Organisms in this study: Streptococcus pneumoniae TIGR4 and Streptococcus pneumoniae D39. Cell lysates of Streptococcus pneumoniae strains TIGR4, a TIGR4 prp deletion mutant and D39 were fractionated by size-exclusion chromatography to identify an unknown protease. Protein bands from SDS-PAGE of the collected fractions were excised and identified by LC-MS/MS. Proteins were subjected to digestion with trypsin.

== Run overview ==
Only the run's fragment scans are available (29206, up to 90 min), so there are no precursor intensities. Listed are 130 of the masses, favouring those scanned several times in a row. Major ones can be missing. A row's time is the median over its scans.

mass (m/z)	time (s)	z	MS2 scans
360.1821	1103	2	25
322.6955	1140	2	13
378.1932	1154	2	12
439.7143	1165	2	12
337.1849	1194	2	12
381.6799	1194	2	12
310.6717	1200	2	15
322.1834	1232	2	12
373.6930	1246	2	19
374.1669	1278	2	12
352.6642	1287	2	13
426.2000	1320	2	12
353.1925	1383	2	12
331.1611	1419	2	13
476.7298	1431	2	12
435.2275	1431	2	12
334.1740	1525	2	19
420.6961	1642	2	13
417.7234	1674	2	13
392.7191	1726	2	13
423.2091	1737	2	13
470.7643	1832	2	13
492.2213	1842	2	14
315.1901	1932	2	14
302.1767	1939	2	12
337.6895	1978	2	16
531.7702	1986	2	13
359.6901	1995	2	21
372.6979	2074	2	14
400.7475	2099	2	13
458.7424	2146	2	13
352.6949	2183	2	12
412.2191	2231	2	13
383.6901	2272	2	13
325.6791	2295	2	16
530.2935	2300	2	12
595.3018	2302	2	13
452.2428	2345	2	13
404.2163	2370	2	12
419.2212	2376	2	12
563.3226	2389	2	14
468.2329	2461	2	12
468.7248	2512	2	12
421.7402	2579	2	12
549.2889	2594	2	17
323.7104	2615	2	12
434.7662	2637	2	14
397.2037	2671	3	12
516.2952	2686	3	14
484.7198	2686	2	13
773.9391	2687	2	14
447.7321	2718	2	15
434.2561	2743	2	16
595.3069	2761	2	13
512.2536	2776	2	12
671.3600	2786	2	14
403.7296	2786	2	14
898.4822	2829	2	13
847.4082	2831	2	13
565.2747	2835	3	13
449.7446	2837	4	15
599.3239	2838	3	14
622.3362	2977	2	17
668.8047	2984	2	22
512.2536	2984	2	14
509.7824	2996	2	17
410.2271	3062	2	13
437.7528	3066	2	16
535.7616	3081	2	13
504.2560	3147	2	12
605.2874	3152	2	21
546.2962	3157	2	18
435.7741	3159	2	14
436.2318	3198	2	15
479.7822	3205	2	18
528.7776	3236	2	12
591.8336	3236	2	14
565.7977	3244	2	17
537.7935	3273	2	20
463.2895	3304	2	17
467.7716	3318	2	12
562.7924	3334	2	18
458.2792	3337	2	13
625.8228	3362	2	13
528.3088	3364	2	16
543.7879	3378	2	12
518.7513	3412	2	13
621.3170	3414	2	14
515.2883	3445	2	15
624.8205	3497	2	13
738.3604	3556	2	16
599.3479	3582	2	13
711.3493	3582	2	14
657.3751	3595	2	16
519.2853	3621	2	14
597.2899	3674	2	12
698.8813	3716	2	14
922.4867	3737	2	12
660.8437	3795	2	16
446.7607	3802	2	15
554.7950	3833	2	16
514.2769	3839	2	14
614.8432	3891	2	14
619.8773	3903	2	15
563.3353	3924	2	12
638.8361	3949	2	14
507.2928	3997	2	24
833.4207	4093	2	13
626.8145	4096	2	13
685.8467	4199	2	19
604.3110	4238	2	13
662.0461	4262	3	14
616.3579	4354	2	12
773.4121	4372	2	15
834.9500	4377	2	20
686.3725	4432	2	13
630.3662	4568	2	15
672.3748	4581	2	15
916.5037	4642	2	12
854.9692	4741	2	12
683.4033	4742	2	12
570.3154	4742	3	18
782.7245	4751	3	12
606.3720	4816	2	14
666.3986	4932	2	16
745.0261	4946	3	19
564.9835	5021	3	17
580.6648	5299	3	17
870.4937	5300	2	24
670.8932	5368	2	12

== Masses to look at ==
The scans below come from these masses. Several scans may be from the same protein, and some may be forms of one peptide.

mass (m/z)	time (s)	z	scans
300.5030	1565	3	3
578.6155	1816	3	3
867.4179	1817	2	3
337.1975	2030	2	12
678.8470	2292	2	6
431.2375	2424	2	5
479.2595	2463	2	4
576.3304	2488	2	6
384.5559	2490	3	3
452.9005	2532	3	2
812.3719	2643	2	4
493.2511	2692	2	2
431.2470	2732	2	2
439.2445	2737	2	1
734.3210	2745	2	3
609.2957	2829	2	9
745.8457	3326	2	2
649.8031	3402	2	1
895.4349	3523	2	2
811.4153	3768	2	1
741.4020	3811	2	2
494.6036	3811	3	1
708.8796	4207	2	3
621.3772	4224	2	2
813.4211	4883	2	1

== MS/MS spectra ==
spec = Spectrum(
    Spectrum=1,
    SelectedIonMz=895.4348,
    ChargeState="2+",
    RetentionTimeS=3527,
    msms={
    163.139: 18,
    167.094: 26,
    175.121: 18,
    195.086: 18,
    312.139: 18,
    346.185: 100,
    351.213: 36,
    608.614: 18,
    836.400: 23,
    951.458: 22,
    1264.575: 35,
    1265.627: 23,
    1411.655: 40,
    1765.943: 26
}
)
Rank 1: IAGHFNAQDIYVDGNR
Confidence: 90%
Source protein: Ribonuclease J (rnj, A0A0H2ZMS9)
Ion assignments: 175.121: y1, 346.185: y3, 951.458: y8, 1264.575: y11, 1411.655: y12

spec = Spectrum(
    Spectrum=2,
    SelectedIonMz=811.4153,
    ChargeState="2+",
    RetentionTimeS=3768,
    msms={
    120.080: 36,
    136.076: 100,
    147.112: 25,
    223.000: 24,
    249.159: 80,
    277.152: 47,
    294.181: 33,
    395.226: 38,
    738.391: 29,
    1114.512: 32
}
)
Rank 1: LYEINHNTELTFK
Confidence: 99%
Source protein: Ribonuclease J (rnj, A0A0H2ZMS9)
Ion assignments: 120.080: immonium F, 136.076: immonium Y, 147.112: y1, 249.159: a2, 277.152: b2, 294.181: y2, 395.226: y3, 738.391: y6, 1114.512: b9

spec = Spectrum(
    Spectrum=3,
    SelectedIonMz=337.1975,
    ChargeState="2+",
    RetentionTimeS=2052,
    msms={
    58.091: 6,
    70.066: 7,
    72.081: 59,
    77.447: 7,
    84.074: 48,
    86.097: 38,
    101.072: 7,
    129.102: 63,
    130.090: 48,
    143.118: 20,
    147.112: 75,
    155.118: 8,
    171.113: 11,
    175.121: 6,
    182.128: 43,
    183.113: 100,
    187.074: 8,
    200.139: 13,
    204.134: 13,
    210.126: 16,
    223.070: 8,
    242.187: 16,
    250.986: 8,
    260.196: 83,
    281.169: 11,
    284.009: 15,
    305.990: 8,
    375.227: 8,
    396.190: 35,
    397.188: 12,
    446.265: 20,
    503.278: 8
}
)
Rank 1: no confident match

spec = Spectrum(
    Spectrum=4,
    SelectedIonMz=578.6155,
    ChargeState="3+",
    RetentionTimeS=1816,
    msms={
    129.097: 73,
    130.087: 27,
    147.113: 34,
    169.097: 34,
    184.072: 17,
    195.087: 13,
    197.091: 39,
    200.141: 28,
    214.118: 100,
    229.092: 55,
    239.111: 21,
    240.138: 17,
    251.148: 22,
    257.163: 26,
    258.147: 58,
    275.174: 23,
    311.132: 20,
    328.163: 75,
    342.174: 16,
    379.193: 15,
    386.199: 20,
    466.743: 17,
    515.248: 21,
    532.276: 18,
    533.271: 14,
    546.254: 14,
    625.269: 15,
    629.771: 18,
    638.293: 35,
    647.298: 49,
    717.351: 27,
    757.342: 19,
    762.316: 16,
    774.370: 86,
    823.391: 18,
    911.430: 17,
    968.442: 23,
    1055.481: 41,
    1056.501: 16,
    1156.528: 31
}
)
Rank 1: VNNIHTSGHGGQQEQK
Confidence: 99%
Source protein: Ribonuclease J (rnj, A0A0H2ZMS9)
Ion assignments: 130.087: y1-NH3, 147.113: y1, 195.087: GH internal, 197.091: b2-NH3, 214.118: b2, 229.092: NN internal, 239.111: HT internal, 251.148: IH internal, 258.147: y2-NH3, 275.174: y2, 311.132: b3-NH3, 328.163: b3, 342.174: NNI internal, 386.199: y3-H2O, 515.248: y4-NH3, 532.276: y4, 638.293: y12-H2O 2+, 647.298: y12 2+, 717.351: y6, 757.342: y7-NH3, 774.370: y7, 911.430: y8, 968.442: y9, 1055.481: y10, 1056.501: b11-H2O, 1156.528: y11

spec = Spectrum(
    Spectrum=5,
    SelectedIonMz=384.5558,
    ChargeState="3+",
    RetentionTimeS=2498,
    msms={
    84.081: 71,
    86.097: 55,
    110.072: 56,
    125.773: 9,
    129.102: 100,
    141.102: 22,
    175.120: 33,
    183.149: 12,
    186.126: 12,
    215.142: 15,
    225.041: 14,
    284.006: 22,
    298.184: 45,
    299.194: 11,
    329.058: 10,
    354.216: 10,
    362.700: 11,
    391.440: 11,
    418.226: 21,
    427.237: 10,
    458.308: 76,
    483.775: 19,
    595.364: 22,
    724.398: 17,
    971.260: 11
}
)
Rank 1: GKLEEHGLLR
Confidence: 99%
Source protein: Ribonuclease J (rnj, A0A0H2ZMS9)
Ion assignments: 84.081: immonium K-NH3, 86.097: immonium L/I, 110.072: immonium H, 141.102: b3-H2O 2+, 175.120: y1, 186.126: b2, 298.184: y5 2+, 418.226: y7-H2O 2+, 427.237: y7 2+, 458.308: y4, 483.775: y8 2+, 595.364: y5, 724.398: y6

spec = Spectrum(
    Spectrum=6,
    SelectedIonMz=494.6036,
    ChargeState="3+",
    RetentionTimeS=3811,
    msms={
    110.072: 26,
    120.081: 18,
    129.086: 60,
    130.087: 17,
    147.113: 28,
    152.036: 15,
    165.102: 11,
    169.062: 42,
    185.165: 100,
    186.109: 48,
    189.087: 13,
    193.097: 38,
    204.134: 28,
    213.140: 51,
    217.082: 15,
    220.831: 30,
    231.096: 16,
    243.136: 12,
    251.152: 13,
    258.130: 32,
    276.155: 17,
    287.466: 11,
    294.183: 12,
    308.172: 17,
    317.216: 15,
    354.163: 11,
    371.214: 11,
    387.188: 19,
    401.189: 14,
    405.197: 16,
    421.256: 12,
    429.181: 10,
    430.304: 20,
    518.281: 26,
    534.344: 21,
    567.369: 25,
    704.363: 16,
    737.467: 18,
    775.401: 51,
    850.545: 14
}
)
Rank 1: GQTDTEIAVHLIGK
Confidence: 99%
Source protein: Glutamine--fructose-6-phosphate aminotransferase [isomerizing] (glmS, Q97SQ9)
Ion assignments: 110.072: immonium H, 130.087: y1-NH3, 147.113: y1, 169.062: b2-NH3, 204.134: y2, 308.172: AVH internal, 317.216: y3, 421.256: IAVH internal, 430.304: y4, 567.369: y5, 737.467: y7, 850.545: y8
Looks chimeric with: IVAWLEEK/2 at m/z 494.28, with 276.155: y2, 405.197: y3, 518.281: y4, 704.363: y5, 775.401: y6

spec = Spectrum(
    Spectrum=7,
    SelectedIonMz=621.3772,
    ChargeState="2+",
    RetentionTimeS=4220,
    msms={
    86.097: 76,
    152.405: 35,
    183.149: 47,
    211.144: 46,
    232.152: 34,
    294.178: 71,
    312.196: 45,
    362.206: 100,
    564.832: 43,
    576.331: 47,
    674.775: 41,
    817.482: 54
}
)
Rank 1: LPTLIQTISQK
Confidence: 99%
Source protein: Uncharacterized protein (SPD_0376, A0A0H2ZNM8)
Ion assignments: 86.097: immonium L/I, 183.149: a2, 211.144: b2, 294.178: b3-H2O, 312.196: b3, 362.206: y3, 564.832: y10 2+, 576.331: y5, 817.482: y7

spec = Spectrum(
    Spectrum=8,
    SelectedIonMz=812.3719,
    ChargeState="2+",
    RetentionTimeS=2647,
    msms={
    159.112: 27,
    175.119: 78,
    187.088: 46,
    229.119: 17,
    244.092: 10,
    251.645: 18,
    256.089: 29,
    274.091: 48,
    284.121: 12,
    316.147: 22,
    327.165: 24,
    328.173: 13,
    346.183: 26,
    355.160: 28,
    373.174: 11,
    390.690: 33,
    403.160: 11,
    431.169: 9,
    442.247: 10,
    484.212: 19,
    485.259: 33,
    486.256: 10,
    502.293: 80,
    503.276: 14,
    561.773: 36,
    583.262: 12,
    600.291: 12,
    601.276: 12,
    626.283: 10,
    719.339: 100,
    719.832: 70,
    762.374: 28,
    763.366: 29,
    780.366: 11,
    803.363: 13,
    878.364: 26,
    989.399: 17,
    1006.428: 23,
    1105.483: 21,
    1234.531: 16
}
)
Rank 1: ADSVEVQDYDGNRR
Confidence: 99%
Source protein: Glutamine--fructose-6-phosphate aminotransferase [isomerizing] (glmS, Q97SQ9)
Ion assignments: 175.119: y1, 229.119: VE internal, 244.092: QD internal, 256.089: b3-H2O, 328.173: GNR internal, 355.160: b4-H2O, 373.174: b4, 484.212: b5-H2O, 485.259: y4-NH3, 502.293: y4, 561.773: y9 2+, 583.262: b6-H2O, 600.291: y5-NH3, 601.276: b6, 626.283: y10 2+, 719.339: y12 2+, 762.374: y6-H2O, 780.366: y6, 803.363: parent-H2O 2+, 878.364: y7-NH3, 1006.428: y8-NH3, 1105.483: y9-NH3, 1234.531: y10-NH3

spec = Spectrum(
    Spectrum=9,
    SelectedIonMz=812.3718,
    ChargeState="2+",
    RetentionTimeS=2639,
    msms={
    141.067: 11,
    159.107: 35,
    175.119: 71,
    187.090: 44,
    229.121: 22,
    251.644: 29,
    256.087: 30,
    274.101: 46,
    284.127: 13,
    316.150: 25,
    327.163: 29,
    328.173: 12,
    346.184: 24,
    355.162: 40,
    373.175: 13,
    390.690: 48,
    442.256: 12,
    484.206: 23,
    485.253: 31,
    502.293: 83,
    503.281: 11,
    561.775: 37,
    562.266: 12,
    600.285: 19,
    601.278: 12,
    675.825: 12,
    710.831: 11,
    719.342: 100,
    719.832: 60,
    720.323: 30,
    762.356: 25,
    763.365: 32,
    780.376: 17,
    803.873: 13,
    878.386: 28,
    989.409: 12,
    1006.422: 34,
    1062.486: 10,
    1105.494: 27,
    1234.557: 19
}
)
Same precursor as scan 8 and at about the same time. Shared peaks include scan 8's b4, b6, y1, y4, y6, y9 2+ and y12 2+.
Rank 1: ADSVEVQDYDGNRR
Confidence: 99%
Source protein: Glutamine--fructose-6-phosphate aminotransferase [isomerizing] (glmS, Q97SQ9)
Ion assignments: 175.119: y1, 229.121: VE internal, 274.101: b3, 316.150: SVE internal, 328.173: GNR internal, 355.162: b4-H2O, 373.175: b4, 484.206: b5-H2O, 485.253: y4-NH3, 502.293: y4, 561.775: y9 2+, 600.285: y5-NH3, 601.278: b6, 675.825: y11 2+, 710.831: y12-NH3 2+, 719.342: y12 2+, 762.356: y6-H2O, 780.376: y6, 803.873: parent-NH3 2+, 878.386: y7-NH3, 989.409: b9-H2O, 1006.422: y8-NH3, 1105.494: y9-NH3, 1234.557: y10-NH3

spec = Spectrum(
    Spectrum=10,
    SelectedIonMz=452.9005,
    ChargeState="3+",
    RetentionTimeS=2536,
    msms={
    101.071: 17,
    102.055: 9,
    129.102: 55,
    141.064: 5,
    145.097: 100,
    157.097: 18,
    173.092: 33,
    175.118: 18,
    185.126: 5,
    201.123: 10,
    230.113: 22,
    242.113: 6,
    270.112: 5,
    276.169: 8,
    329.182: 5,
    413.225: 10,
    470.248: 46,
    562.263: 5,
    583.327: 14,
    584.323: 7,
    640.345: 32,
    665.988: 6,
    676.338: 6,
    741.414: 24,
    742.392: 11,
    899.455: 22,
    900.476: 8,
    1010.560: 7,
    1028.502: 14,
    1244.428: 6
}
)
Rank 1: TAGVEGTTGIGHTR
Confidence: 99%
Source protein: Glutamine--fructose-6-phosphate aminotransferase [isomerizing] (glmS, Q97SQ9)
Ion assignments: 102.055: immonium E, 129.102: GV-CO internal, 145.097: a2, 157.097: GV internal, 173.092: b2, 175.118: y1, 230.113: b3, 276.169: y2, 329.182: b4, 413.225: y3, 470.248: y4, 583.327: y5, 640.345: y6, 741.414: y7, 899.455: y9, 1028.502: y10

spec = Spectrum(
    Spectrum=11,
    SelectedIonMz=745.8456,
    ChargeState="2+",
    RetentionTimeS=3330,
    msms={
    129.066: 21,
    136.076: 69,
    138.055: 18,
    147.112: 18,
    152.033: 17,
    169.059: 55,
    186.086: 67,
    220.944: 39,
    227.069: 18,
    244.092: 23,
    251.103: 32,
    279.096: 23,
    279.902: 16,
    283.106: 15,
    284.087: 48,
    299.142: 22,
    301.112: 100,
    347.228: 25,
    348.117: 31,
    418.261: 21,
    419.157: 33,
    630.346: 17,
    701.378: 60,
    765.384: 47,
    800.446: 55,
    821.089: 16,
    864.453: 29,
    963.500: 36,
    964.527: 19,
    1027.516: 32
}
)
Rank 1: GQDYYVAM(ox)EASLK
Confidence: 99%
Source protein: Glutamine--fructose-6-phosphate aminotransferase [isomerizing] (glmS, Q97SQ9)
Ion assignments: 136.076: immonium Y, 147.112: y1, 169.059: b2-NH3, 186.086: b2, 244.092: QD internal, 251.103: DY-CO internal, 279.096: DY internal, 283.106: b3-H2O, 284.087: b3-NH3, 301.112: b3, 347.228: y3, 418.261: y4, 419.157: AM(ox)EA internal, 630.346: y6-CH4SO, 701.378: y7-CH4SO, 765.384: y7, 800.446: y8-CH4SO, 864.453: y8, 1027.516: y9

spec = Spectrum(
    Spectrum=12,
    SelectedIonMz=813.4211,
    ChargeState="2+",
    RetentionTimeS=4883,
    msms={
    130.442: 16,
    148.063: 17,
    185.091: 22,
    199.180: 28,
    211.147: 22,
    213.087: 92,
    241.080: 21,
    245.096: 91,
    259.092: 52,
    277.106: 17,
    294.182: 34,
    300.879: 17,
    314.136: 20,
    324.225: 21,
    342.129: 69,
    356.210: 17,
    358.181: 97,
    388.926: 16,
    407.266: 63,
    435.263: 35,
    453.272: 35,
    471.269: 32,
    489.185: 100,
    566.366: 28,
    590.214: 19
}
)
Rank 1: EPIIIPM(ox)ILTPDEE
Confidence: 90%
Source protein: Ribonuclease J (rnj, A0A0H2ZMS9)
Ion assignments: 259.092: y2-H2O, 277.106: y2, 314.136: TPD internal, 324.225: PII internal, 342.129: PDE internal, 358.181: IPM(ox) internal, 435.263: b4-H2O, 453.272: b4, 489.185: y4, 566.366: b5

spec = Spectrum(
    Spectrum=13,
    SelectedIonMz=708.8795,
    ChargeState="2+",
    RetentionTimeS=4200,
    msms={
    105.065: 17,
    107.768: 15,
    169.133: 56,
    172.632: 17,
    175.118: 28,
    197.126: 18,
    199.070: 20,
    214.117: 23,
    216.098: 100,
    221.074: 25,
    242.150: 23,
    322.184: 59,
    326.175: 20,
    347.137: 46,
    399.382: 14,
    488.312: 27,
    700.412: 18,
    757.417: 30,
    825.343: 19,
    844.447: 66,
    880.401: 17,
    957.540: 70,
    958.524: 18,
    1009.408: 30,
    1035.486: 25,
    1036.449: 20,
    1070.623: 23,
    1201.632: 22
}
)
Rank 1: SQMILSGPDILSR
Confidence: 99%
Source protein: Ribonuclease J (rnj, A0A0H2ZMS9)
Ion assignments: 175.118: y1, 199.070: b2-NH3, 216.098: b2, 347.137: b3, 488.312: y4, 757.417: y7, 844.447: y8, 957.540: y9, 1070.623: y10

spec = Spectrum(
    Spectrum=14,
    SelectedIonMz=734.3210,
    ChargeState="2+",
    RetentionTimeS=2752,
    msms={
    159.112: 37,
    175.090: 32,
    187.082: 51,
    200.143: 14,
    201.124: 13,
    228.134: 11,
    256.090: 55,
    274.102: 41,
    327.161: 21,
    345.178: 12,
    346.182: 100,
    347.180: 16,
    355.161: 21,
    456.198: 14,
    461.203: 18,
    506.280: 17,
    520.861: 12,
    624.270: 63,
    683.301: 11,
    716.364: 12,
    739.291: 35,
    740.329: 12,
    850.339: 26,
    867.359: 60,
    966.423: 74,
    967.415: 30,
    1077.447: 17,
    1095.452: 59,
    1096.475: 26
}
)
Compared with scan 9, this peptide measures about 156.10 Da lighter. The peaks in common include that scan's b3. Shifted by that mass: that scan's y4 to 346.182 (y3 here), y6 to 624.270 (y5 here).
Rank 1: ADSVEVQDYDGNR
Confidence: 99%
Source protein: Glutamine--fructose-6-phosphate aminotransferase [isomerizing] (glmS, Q97SQ9)
Ion assignments: 228.134: VQ internal, 256.090: b3-H2O, 274.102: b3, 346.182: y3, 355.161: b4-H2O, 461.203: y4, 624.270: y5, 739.291: y6, 850.339: y7-NH3, 867.359: y7, 966.423: y8, 1077.447: y9-H2O, 1095.452: y9

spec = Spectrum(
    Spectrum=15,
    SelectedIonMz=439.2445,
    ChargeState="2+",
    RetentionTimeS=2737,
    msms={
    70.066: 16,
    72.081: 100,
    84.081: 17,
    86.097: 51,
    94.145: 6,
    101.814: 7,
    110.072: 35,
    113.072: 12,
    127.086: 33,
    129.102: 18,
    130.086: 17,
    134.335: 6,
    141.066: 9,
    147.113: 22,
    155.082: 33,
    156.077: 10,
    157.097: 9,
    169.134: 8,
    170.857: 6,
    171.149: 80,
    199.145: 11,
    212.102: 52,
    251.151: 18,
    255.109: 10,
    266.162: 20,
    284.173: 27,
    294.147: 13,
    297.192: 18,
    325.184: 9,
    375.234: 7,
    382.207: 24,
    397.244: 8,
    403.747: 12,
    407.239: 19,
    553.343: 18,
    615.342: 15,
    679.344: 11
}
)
Rank 1: VVGQSIM(ox)K
Confidence: 99%
Source protein: Ribonuclease J (rnj, A0A0H2ZMS9)
Ion assignments: 72.081: immonium V, 84.081: immonium K-NH3, 86.097: immonium L/I, 129.102: y1-H2O, 130.086: y1-NH3, 147.113: y1, 157.097: VG internal, 171.149: a2, 199.145: b2, 294.147: y2, 407.239: y3, 679.344: y6

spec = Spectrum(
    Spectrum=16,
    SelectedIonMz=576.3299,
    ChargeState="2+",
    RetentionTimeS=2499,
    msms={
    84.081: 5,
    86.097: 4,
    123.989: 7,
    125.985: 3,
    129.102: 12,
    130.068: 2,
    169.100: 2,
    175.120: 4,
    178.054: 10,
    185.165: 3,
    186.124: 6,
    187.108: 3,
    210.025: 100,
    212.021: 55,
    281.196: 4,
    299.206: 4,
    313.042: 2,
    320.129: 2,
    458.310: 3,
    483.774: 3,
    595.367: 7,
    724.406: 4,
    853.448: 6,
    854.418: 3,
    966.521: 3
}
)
The same neutral mass as scan 5, at another charge and at about the same time. Shared peaks include scan 5's b2, y1, y4, y5, y6 and y8 2+.
Rank 1: GKLEEHGLLR
Confidence: 99%
Source protein: Ribonuclease J (rnj, A0A0H2ZMS9)
Ion assignments: 84.081: immonium K-NH3, 86.097: immonium L/I, 169.100: b2-NH3, 175.120: y1, 186.124: b2, 281.196: b3-H2O, 299.206: b3, 458.310: y4, 483.774: y8 2+, 595.367: y5, 724.406: y6, 853.448: y7, 966.521: y8

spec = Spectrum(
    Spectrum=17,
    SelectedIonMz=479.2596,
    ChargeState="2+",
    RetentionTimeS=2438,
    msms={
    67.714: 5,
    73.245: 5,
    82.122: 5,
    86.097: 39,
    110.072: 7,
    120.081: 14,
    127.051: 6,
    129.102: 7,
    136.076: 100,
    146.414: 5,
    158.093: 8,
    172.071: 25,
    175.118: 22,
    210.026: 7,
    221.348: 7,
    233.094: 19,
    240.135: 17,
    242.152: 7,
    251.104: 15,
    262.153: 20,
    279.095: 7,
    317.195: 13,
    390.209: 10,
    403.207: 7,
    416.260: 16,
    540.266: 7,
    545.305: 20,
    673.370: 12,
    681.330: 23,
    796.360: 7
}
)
Rank 1: GNIQEVAAR
Confidence: 99%
Source protein: Glutamine--fructose-6-phosphate aminotransferase [isomerizing] (glmS, Q97SQ9)
Ion assignments: 86.097: immonium L/I, 158.093: y1-NH3, 172.071: b2, 175.118: y1, 242.152: VAA internal, 317.195: y3, 416.260: y4, 545.305: y5, 673.370: y6

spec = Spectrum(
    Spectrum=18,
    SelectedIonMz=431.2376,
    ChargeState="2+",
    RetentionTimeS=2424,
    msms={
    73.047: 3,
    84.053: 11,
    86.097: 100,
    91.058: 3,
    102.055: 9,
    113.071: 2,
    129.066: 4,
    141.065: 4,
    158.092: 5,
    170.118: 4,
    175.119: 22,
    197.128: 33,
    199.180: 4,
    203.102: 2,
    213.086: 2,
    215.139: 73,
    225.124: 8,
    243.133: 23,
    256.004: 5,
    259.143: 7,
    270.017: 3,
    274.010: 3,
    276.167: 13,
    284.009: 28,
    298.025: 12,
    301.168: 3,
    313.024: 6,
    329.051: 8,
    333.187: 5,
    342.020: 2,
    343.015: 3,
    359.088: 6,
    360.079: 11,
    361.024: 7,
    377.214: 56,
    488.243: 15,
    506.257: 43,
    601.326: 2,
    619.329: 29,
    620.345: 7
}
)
Rank 1: ELLETTR
Confidence: 99%
Source protein: Glutamine--fructose-6-phosphate aminotransferase [isomerizing] (glmS, Q97SQ9)
Ion assignments: 86.097: immonium L/I, 102.055: a1, 158.092: y1-NH3, 175.119: y1, 203.102: TT internal, 215.139: a2, 225.124: b2-H2O, 243.133: b2, 259.143: y2-NH3, 276.167: y2, 301.168: y5-H2O 2+, 377.214: y3, 488.243: y4-H2O, 506.257: y4, 601.326: y5-H2O

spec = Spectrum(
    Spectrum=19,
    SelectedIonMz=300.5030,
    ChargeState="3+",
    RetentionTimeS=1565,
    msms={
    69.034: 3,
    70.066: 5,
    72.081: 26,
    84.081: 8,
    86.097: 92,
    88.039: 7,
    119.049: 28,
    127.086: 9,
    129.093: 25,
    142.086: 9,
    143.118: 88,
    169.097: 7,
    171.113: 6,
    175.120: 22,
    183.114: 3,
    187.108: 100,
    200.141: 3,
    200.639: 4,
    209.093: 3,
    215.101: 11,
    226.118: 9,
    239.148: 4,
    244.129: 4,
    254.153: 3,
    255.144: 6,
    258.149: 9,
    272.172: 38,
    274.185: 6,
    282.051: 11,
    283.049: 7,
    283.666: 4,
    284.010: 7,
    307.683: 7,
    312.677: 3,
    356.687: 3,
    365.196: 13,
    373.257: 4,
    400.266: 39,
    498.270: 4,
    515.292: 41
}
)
Rank 1: GLDVDKPR
Confidence: 99%
Source protein: Glutamine--fructose-6-phosphate aminotransferase [isomerizing] (glmS, Q97SQ9)
Ion assignments: 70.066: immonium P, 72.081: immonium V, 84.081: immonium K-NH3, 86.097: immonium L/I, 88.039: immonium D, 143.118: a2, 171.113: b2, 175.120: y1, 187.108: DV-CO internal, 200.639: y3 2+, 215.101: DV internal, 244.129: DK internal, 255.144: y2-NH3, 258.149: y4 2+, 272.172: y2, 307.683: y5 2+, 356.687: y6-NH3 2+, 365.196: y6 2+, 400.266: y3, 498.270: y4-NH3, 515.292: y4

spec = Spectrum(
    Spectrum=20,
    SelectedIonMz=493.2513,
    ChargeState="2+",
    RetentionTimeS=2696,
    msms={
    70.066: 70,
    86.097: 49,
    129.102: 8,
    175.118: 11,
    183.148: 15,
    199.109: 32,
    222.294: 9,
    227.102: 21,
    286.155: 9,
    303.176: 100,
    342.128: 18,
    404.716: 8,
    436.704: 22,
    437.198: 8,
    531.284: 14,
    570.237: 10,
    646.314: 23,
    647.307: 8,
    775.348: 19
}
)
Rank 1: LPEDIDQR
Confidence: 99%
Source protein: Uracil phosphoribosyltransferase (upp, Q8DQI3)
Ion assignments: 70.066: immonium P, 86.097: immonium L/I, 175.118: y1, 183.148: a2, 199.109: PE-CO internal, 227.102: PE internal, 286.155: y2-NH3, 303.176: y2, 342.128: PED internal, 436.704: y7 2+, 437.198: b4-H2O, 531.284: y4, 570.237: PEDID internal, 646.314: y5, 775.348: y6

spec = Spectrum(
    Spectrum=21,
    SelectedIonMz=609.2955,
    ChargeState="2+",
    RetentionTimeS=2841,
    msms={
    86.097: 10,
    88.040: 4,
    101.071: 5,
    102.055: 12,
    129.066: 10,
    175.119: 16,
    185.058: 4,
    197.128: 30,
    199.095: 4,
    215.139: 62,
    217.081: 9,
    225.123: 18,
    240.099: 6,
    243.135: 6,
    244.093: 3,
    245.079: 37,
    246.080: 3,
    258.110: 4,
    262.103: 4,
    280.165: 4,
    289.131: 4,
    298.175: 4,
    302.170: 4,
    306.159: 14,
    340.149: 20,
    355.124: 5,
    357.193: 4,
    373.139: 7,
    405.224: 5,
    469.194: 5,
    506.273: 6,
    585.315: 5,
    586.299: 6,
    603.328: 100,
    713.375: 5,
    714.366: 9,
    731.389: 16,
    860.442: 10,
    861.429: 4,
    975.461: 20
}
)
Rank 1: EIDEQPTVMR
Confidence: 99%
Source protein: Glutamine--fructose-6-phosphate aminotransferase [isomerizing] (glmS, Q97SQ9)
Ion assignments: 86.097: immonium L/I, 88.040: immonium D, 101.071: immonium Q, 102.055: a1, 175.119: y1, 215.139: a2, 217.081: DE-CO internal, 225.123: b2-H2O, 240.099: EQ-H2O internal, 243.135: b2, 245.079: DE internal, 258.110: EQ internal, 280.165: PTV-H2O internal, 289.131: y2-NH3, 298.175: PTV internal, 302.170: y5 2+, 306.159: y2, 340.149: b3-H2O, 355.124: DEQ-H2O internal, 357.193: y6-H2O 2+, 373.139: DEQ internal, 405.224: y3, 469.194: b4-H2O, 506.273: y4, 585.315: y5-H2O, 586.299: y5-NH3, 603.328: y5, 713.375: y6-H2O, 714.366: y6-NH3, 731.389: y6, 860.442: y7, 975.461: y8

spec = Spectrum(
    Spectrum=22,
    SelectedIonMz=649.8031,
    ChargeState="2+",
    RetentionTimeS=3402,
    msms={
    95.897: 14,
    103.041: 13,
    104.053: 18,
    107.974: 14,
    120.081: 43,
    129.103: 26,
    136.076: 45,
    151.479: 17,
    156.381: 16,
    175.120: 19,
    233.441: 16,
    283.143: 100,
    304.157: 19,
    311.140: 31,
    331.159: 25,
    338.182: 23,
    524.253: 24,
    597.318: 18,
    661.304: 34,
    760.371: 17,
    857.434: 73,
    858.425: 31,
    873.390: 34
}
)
Rank 1: YFMPVHGEYR
Confidence: 99%
Source protein: Ribonuclease J (rnj, A0A0H2ZMS9)
Ion assignments: 104.053: immonium M, 120.081: immonium F, 136.076: immonium Y, 175.120: y1, 283.143: a2, 311.140: b2, 331.159: y5 2+, 338.182: y2, 524.253: y4, 661.304: y5, 760.371: y6, 857.434: y7

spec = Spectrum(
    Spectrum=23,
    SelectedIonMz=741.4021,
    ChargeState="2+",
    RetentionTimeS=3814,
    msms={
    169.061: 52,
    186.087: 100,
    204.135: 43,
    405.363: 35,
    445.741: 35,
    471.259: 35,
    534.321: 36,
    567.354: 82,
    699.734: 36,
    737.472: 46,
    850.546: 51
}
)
The same neutral mass as scan 6, at another charge and at about the same time. The peaks in common include scan 6's y2, y5, y7 and y8.
Rank 1: GQTDTEIAVHLIGK
Confidence: 90%
Source protein: Glutamine--fructose-6-phosphate aminotransferase [isomerizing] (glmS, Q97SQ9)
Ion assignments: 169.061: b2-NH3, 186.087: b2, 204.135: y2, 567.354: y5, 737.472: y7, 850.546: y8

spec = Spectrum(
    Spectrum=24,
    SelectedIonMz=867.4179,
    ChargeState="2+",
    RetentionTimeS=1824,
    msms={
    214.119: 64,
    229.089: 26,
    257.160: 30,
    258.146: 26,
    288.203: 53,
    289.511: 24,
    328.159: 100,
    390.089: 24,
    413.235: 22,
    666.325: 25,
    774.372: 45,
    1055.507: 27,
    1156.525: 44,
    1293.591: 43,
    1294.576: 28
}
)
The same neutral mass as scan 4, at another charge and at about the same time. Recurring here: that scan's b2, b3, y7 and y11.
Rank 1: VNNIHTSGHGGQQEQK
Confidence: 90%
Source protein: Ribonuclease J (rnj, A0A0H2ZMS9)
Ion assignments: 214.119: b2, 257.160: y2-H2O, 258.146: y2-NH3, 328.159: b3, 774.372: y7, 1055.507: y10, 1156.525: y11, 1293.591: y12

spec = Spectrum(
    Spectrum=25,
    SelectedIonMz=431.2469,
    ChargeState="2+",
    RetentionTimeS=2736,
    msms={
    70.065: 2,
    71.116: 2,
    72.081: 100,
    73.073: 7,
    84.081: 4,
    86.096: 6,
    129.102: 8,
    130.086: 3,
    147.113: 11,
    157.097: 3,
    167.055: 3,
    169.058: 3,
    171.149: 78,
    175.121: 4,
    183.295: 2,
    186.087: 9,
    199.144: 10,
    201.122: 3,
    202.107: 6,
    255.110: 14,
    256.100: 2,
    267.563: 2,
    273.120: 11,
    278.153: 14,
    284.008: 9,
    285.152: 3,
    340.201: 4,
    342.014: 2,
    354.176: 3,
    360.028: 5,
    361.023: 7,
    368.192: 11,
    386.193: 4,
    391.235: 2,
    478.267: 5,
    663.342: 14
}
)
Against scan 15, this peptide measures about 16.00 Da lighter. The peaks in common include scan 15's b2 and y1. Shifted by that mass: scan 15's y2 to 278.153, y3 to 391.235, y6 to 663.342.
Rank 1: VVGQSIMK
Confidence: 99%
Source protein: Ribonuclease J (rnj, A0A0H2ZMS9)
Ion assignments: 72.081: immonium V, 84.081: immonium K-NH3, 86.096: immonium L/I, 129.102: y1-H2O, 130.086: y1-NH3, 147.113: y1, 157.097: VG internal, 171.149: a2, 186.087: GQ internal, 199.144: b2, 201.122: SI internal, 255.110: GQS-H2O internal, 273.120: GQS internal, 278.153: y2, 285.152: VGQ internal, 391.235: y3, 478.267: y4, 663.342: y6

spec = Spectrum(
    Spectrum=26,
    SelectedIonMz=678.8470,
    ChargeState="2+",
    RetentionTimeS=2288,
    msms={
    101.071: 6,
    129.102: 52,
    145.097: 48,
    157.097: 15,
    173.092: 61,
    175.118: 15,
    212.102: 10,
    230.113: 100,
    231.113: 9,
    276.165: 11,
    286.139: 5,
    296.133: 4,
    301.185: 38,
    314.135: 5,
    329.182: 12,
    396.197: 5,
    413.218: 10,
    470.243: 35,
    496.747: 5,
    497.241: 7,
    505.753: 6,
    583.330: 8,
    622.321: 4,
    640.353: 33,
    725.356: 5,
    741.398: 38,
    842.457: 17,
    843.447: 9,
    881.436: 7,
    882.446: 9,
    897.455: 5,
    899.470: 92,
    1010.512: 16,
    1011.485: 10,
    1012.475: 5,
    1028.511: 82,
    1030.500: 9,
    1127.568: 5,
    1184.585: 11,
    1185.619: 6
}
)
Same neutral mass as scan 10, at another charge, but 4 min earlier. Shared peaks include scan 10's y2, y3, y4, y5, y6, y7, y9 and y10.
Rank 1: TAGVEGTTGIGHTR
Confidence: 99%
Source protein: Glutamine--fructose-6-phosphate aminotransferase [isomerizing] (glmS, Q97SQ9)
Ion assignments: 129.102: GV-CO internal, 145.097: a2, 157.097: GV internal, 173.092: b2, 175.118: y1, 212.102: b3-H2O, 230.113: b3, 276.165: y2, 286.139: GVE internal, 296.133: GHT internal, 301.185: a4, 329.182: b4, 396.197: y3-NH3, 413.218: y3, 470.243: y4, 497.241: b6-H2O, 505.753: y10-H2O 2+, 583.330: y5, 640.353: y6, 741.398: y7, 842.457: y8, 882.446: y9-NH3, 899.470: y9, 1010.512: y10-H2O, 1011.485: y10-NH3, 1028.511: y10, 1127.568: y11, 1184.585: y12

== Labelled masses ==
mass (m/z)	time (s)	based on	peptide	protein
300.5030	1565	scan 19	GLDVDKPR	glmS
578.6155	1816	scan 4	VNNIHTSGHGGQQEQK	rnj
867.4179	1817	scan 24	VNNIHTSGHGGQQEQK	rnj
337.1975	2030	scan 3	unknown	-
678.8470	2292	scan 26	TAGVEGTTGIGHTR	glmS
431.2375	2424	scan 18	ELLETTR	glmS
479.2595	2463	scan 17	GNIQEVAAR	glmS
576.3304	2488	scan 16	GKLEEHGLLR	rnj
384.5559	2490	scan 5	GKLEEHGLLR	rnj
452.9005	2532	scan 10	TAGVEGTTGIGHTR	glmS
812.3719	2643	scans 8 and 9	ADSVEVQDYDGNRR	glmS
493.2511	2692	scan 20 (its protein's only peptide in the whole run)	LPEDIDQR	upp (rests on one peptide)
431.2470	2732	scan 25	VVGQSIMK	rnj
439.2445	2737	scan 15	VVGQSIM(ox)K	rnj
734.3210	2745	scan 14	ADSVEVQDYDGNR	glmS
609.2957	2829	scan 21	EIDEQPTVMR	glmS
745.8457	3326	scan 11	GQDYYVAM(ox)EASLK	glmS
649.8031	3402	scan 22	YFMPVHGEYR	rnj
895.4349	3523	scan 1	IAGHFNAQDIYVDGNR	rnj
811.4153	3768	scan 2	LYEINHNTELTFK	rnj
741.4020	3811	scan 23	GQTDTEIAVHLIGK	glmS
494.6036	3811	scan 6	GQTDTEIAVHLIGK	glmS
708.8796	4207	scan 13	SQMILSGPDILSR	rnj
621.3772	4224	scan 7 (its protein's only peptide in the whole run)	LPTLIQTISQK	Uncharacterized protein (A0A0H2ZNM8) (rests on one peptide)
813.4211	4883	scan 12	EPIIIPM(ox)ILTPDEE	rnj

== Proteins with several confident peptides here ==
- Scans 1, 2, 4, 5, 12, 13, 15, 16, 22, 24 and 25: 8 peptides of Ribonuclease J (rnj, A0A0H2ZMS9). These scans cover residues 107-116, 120-132, 211-218, 361-376, 386-395, 432-447, 478-490 and 546-559 of its 559 residues.
- Scans 6, 8, 9, 10, 11, 14, 17, 18, 19, 21, 23 and 26: 9 peptides of Glutamine--fructose-6-phosphate aminotransferase [isomerizing] (glmS, Q97SQ9). These scans cover residues 58-71, 119-132, 216-229, 255-264, 457-463, 471-483, 529-537 and 586-593 of its 602 residues.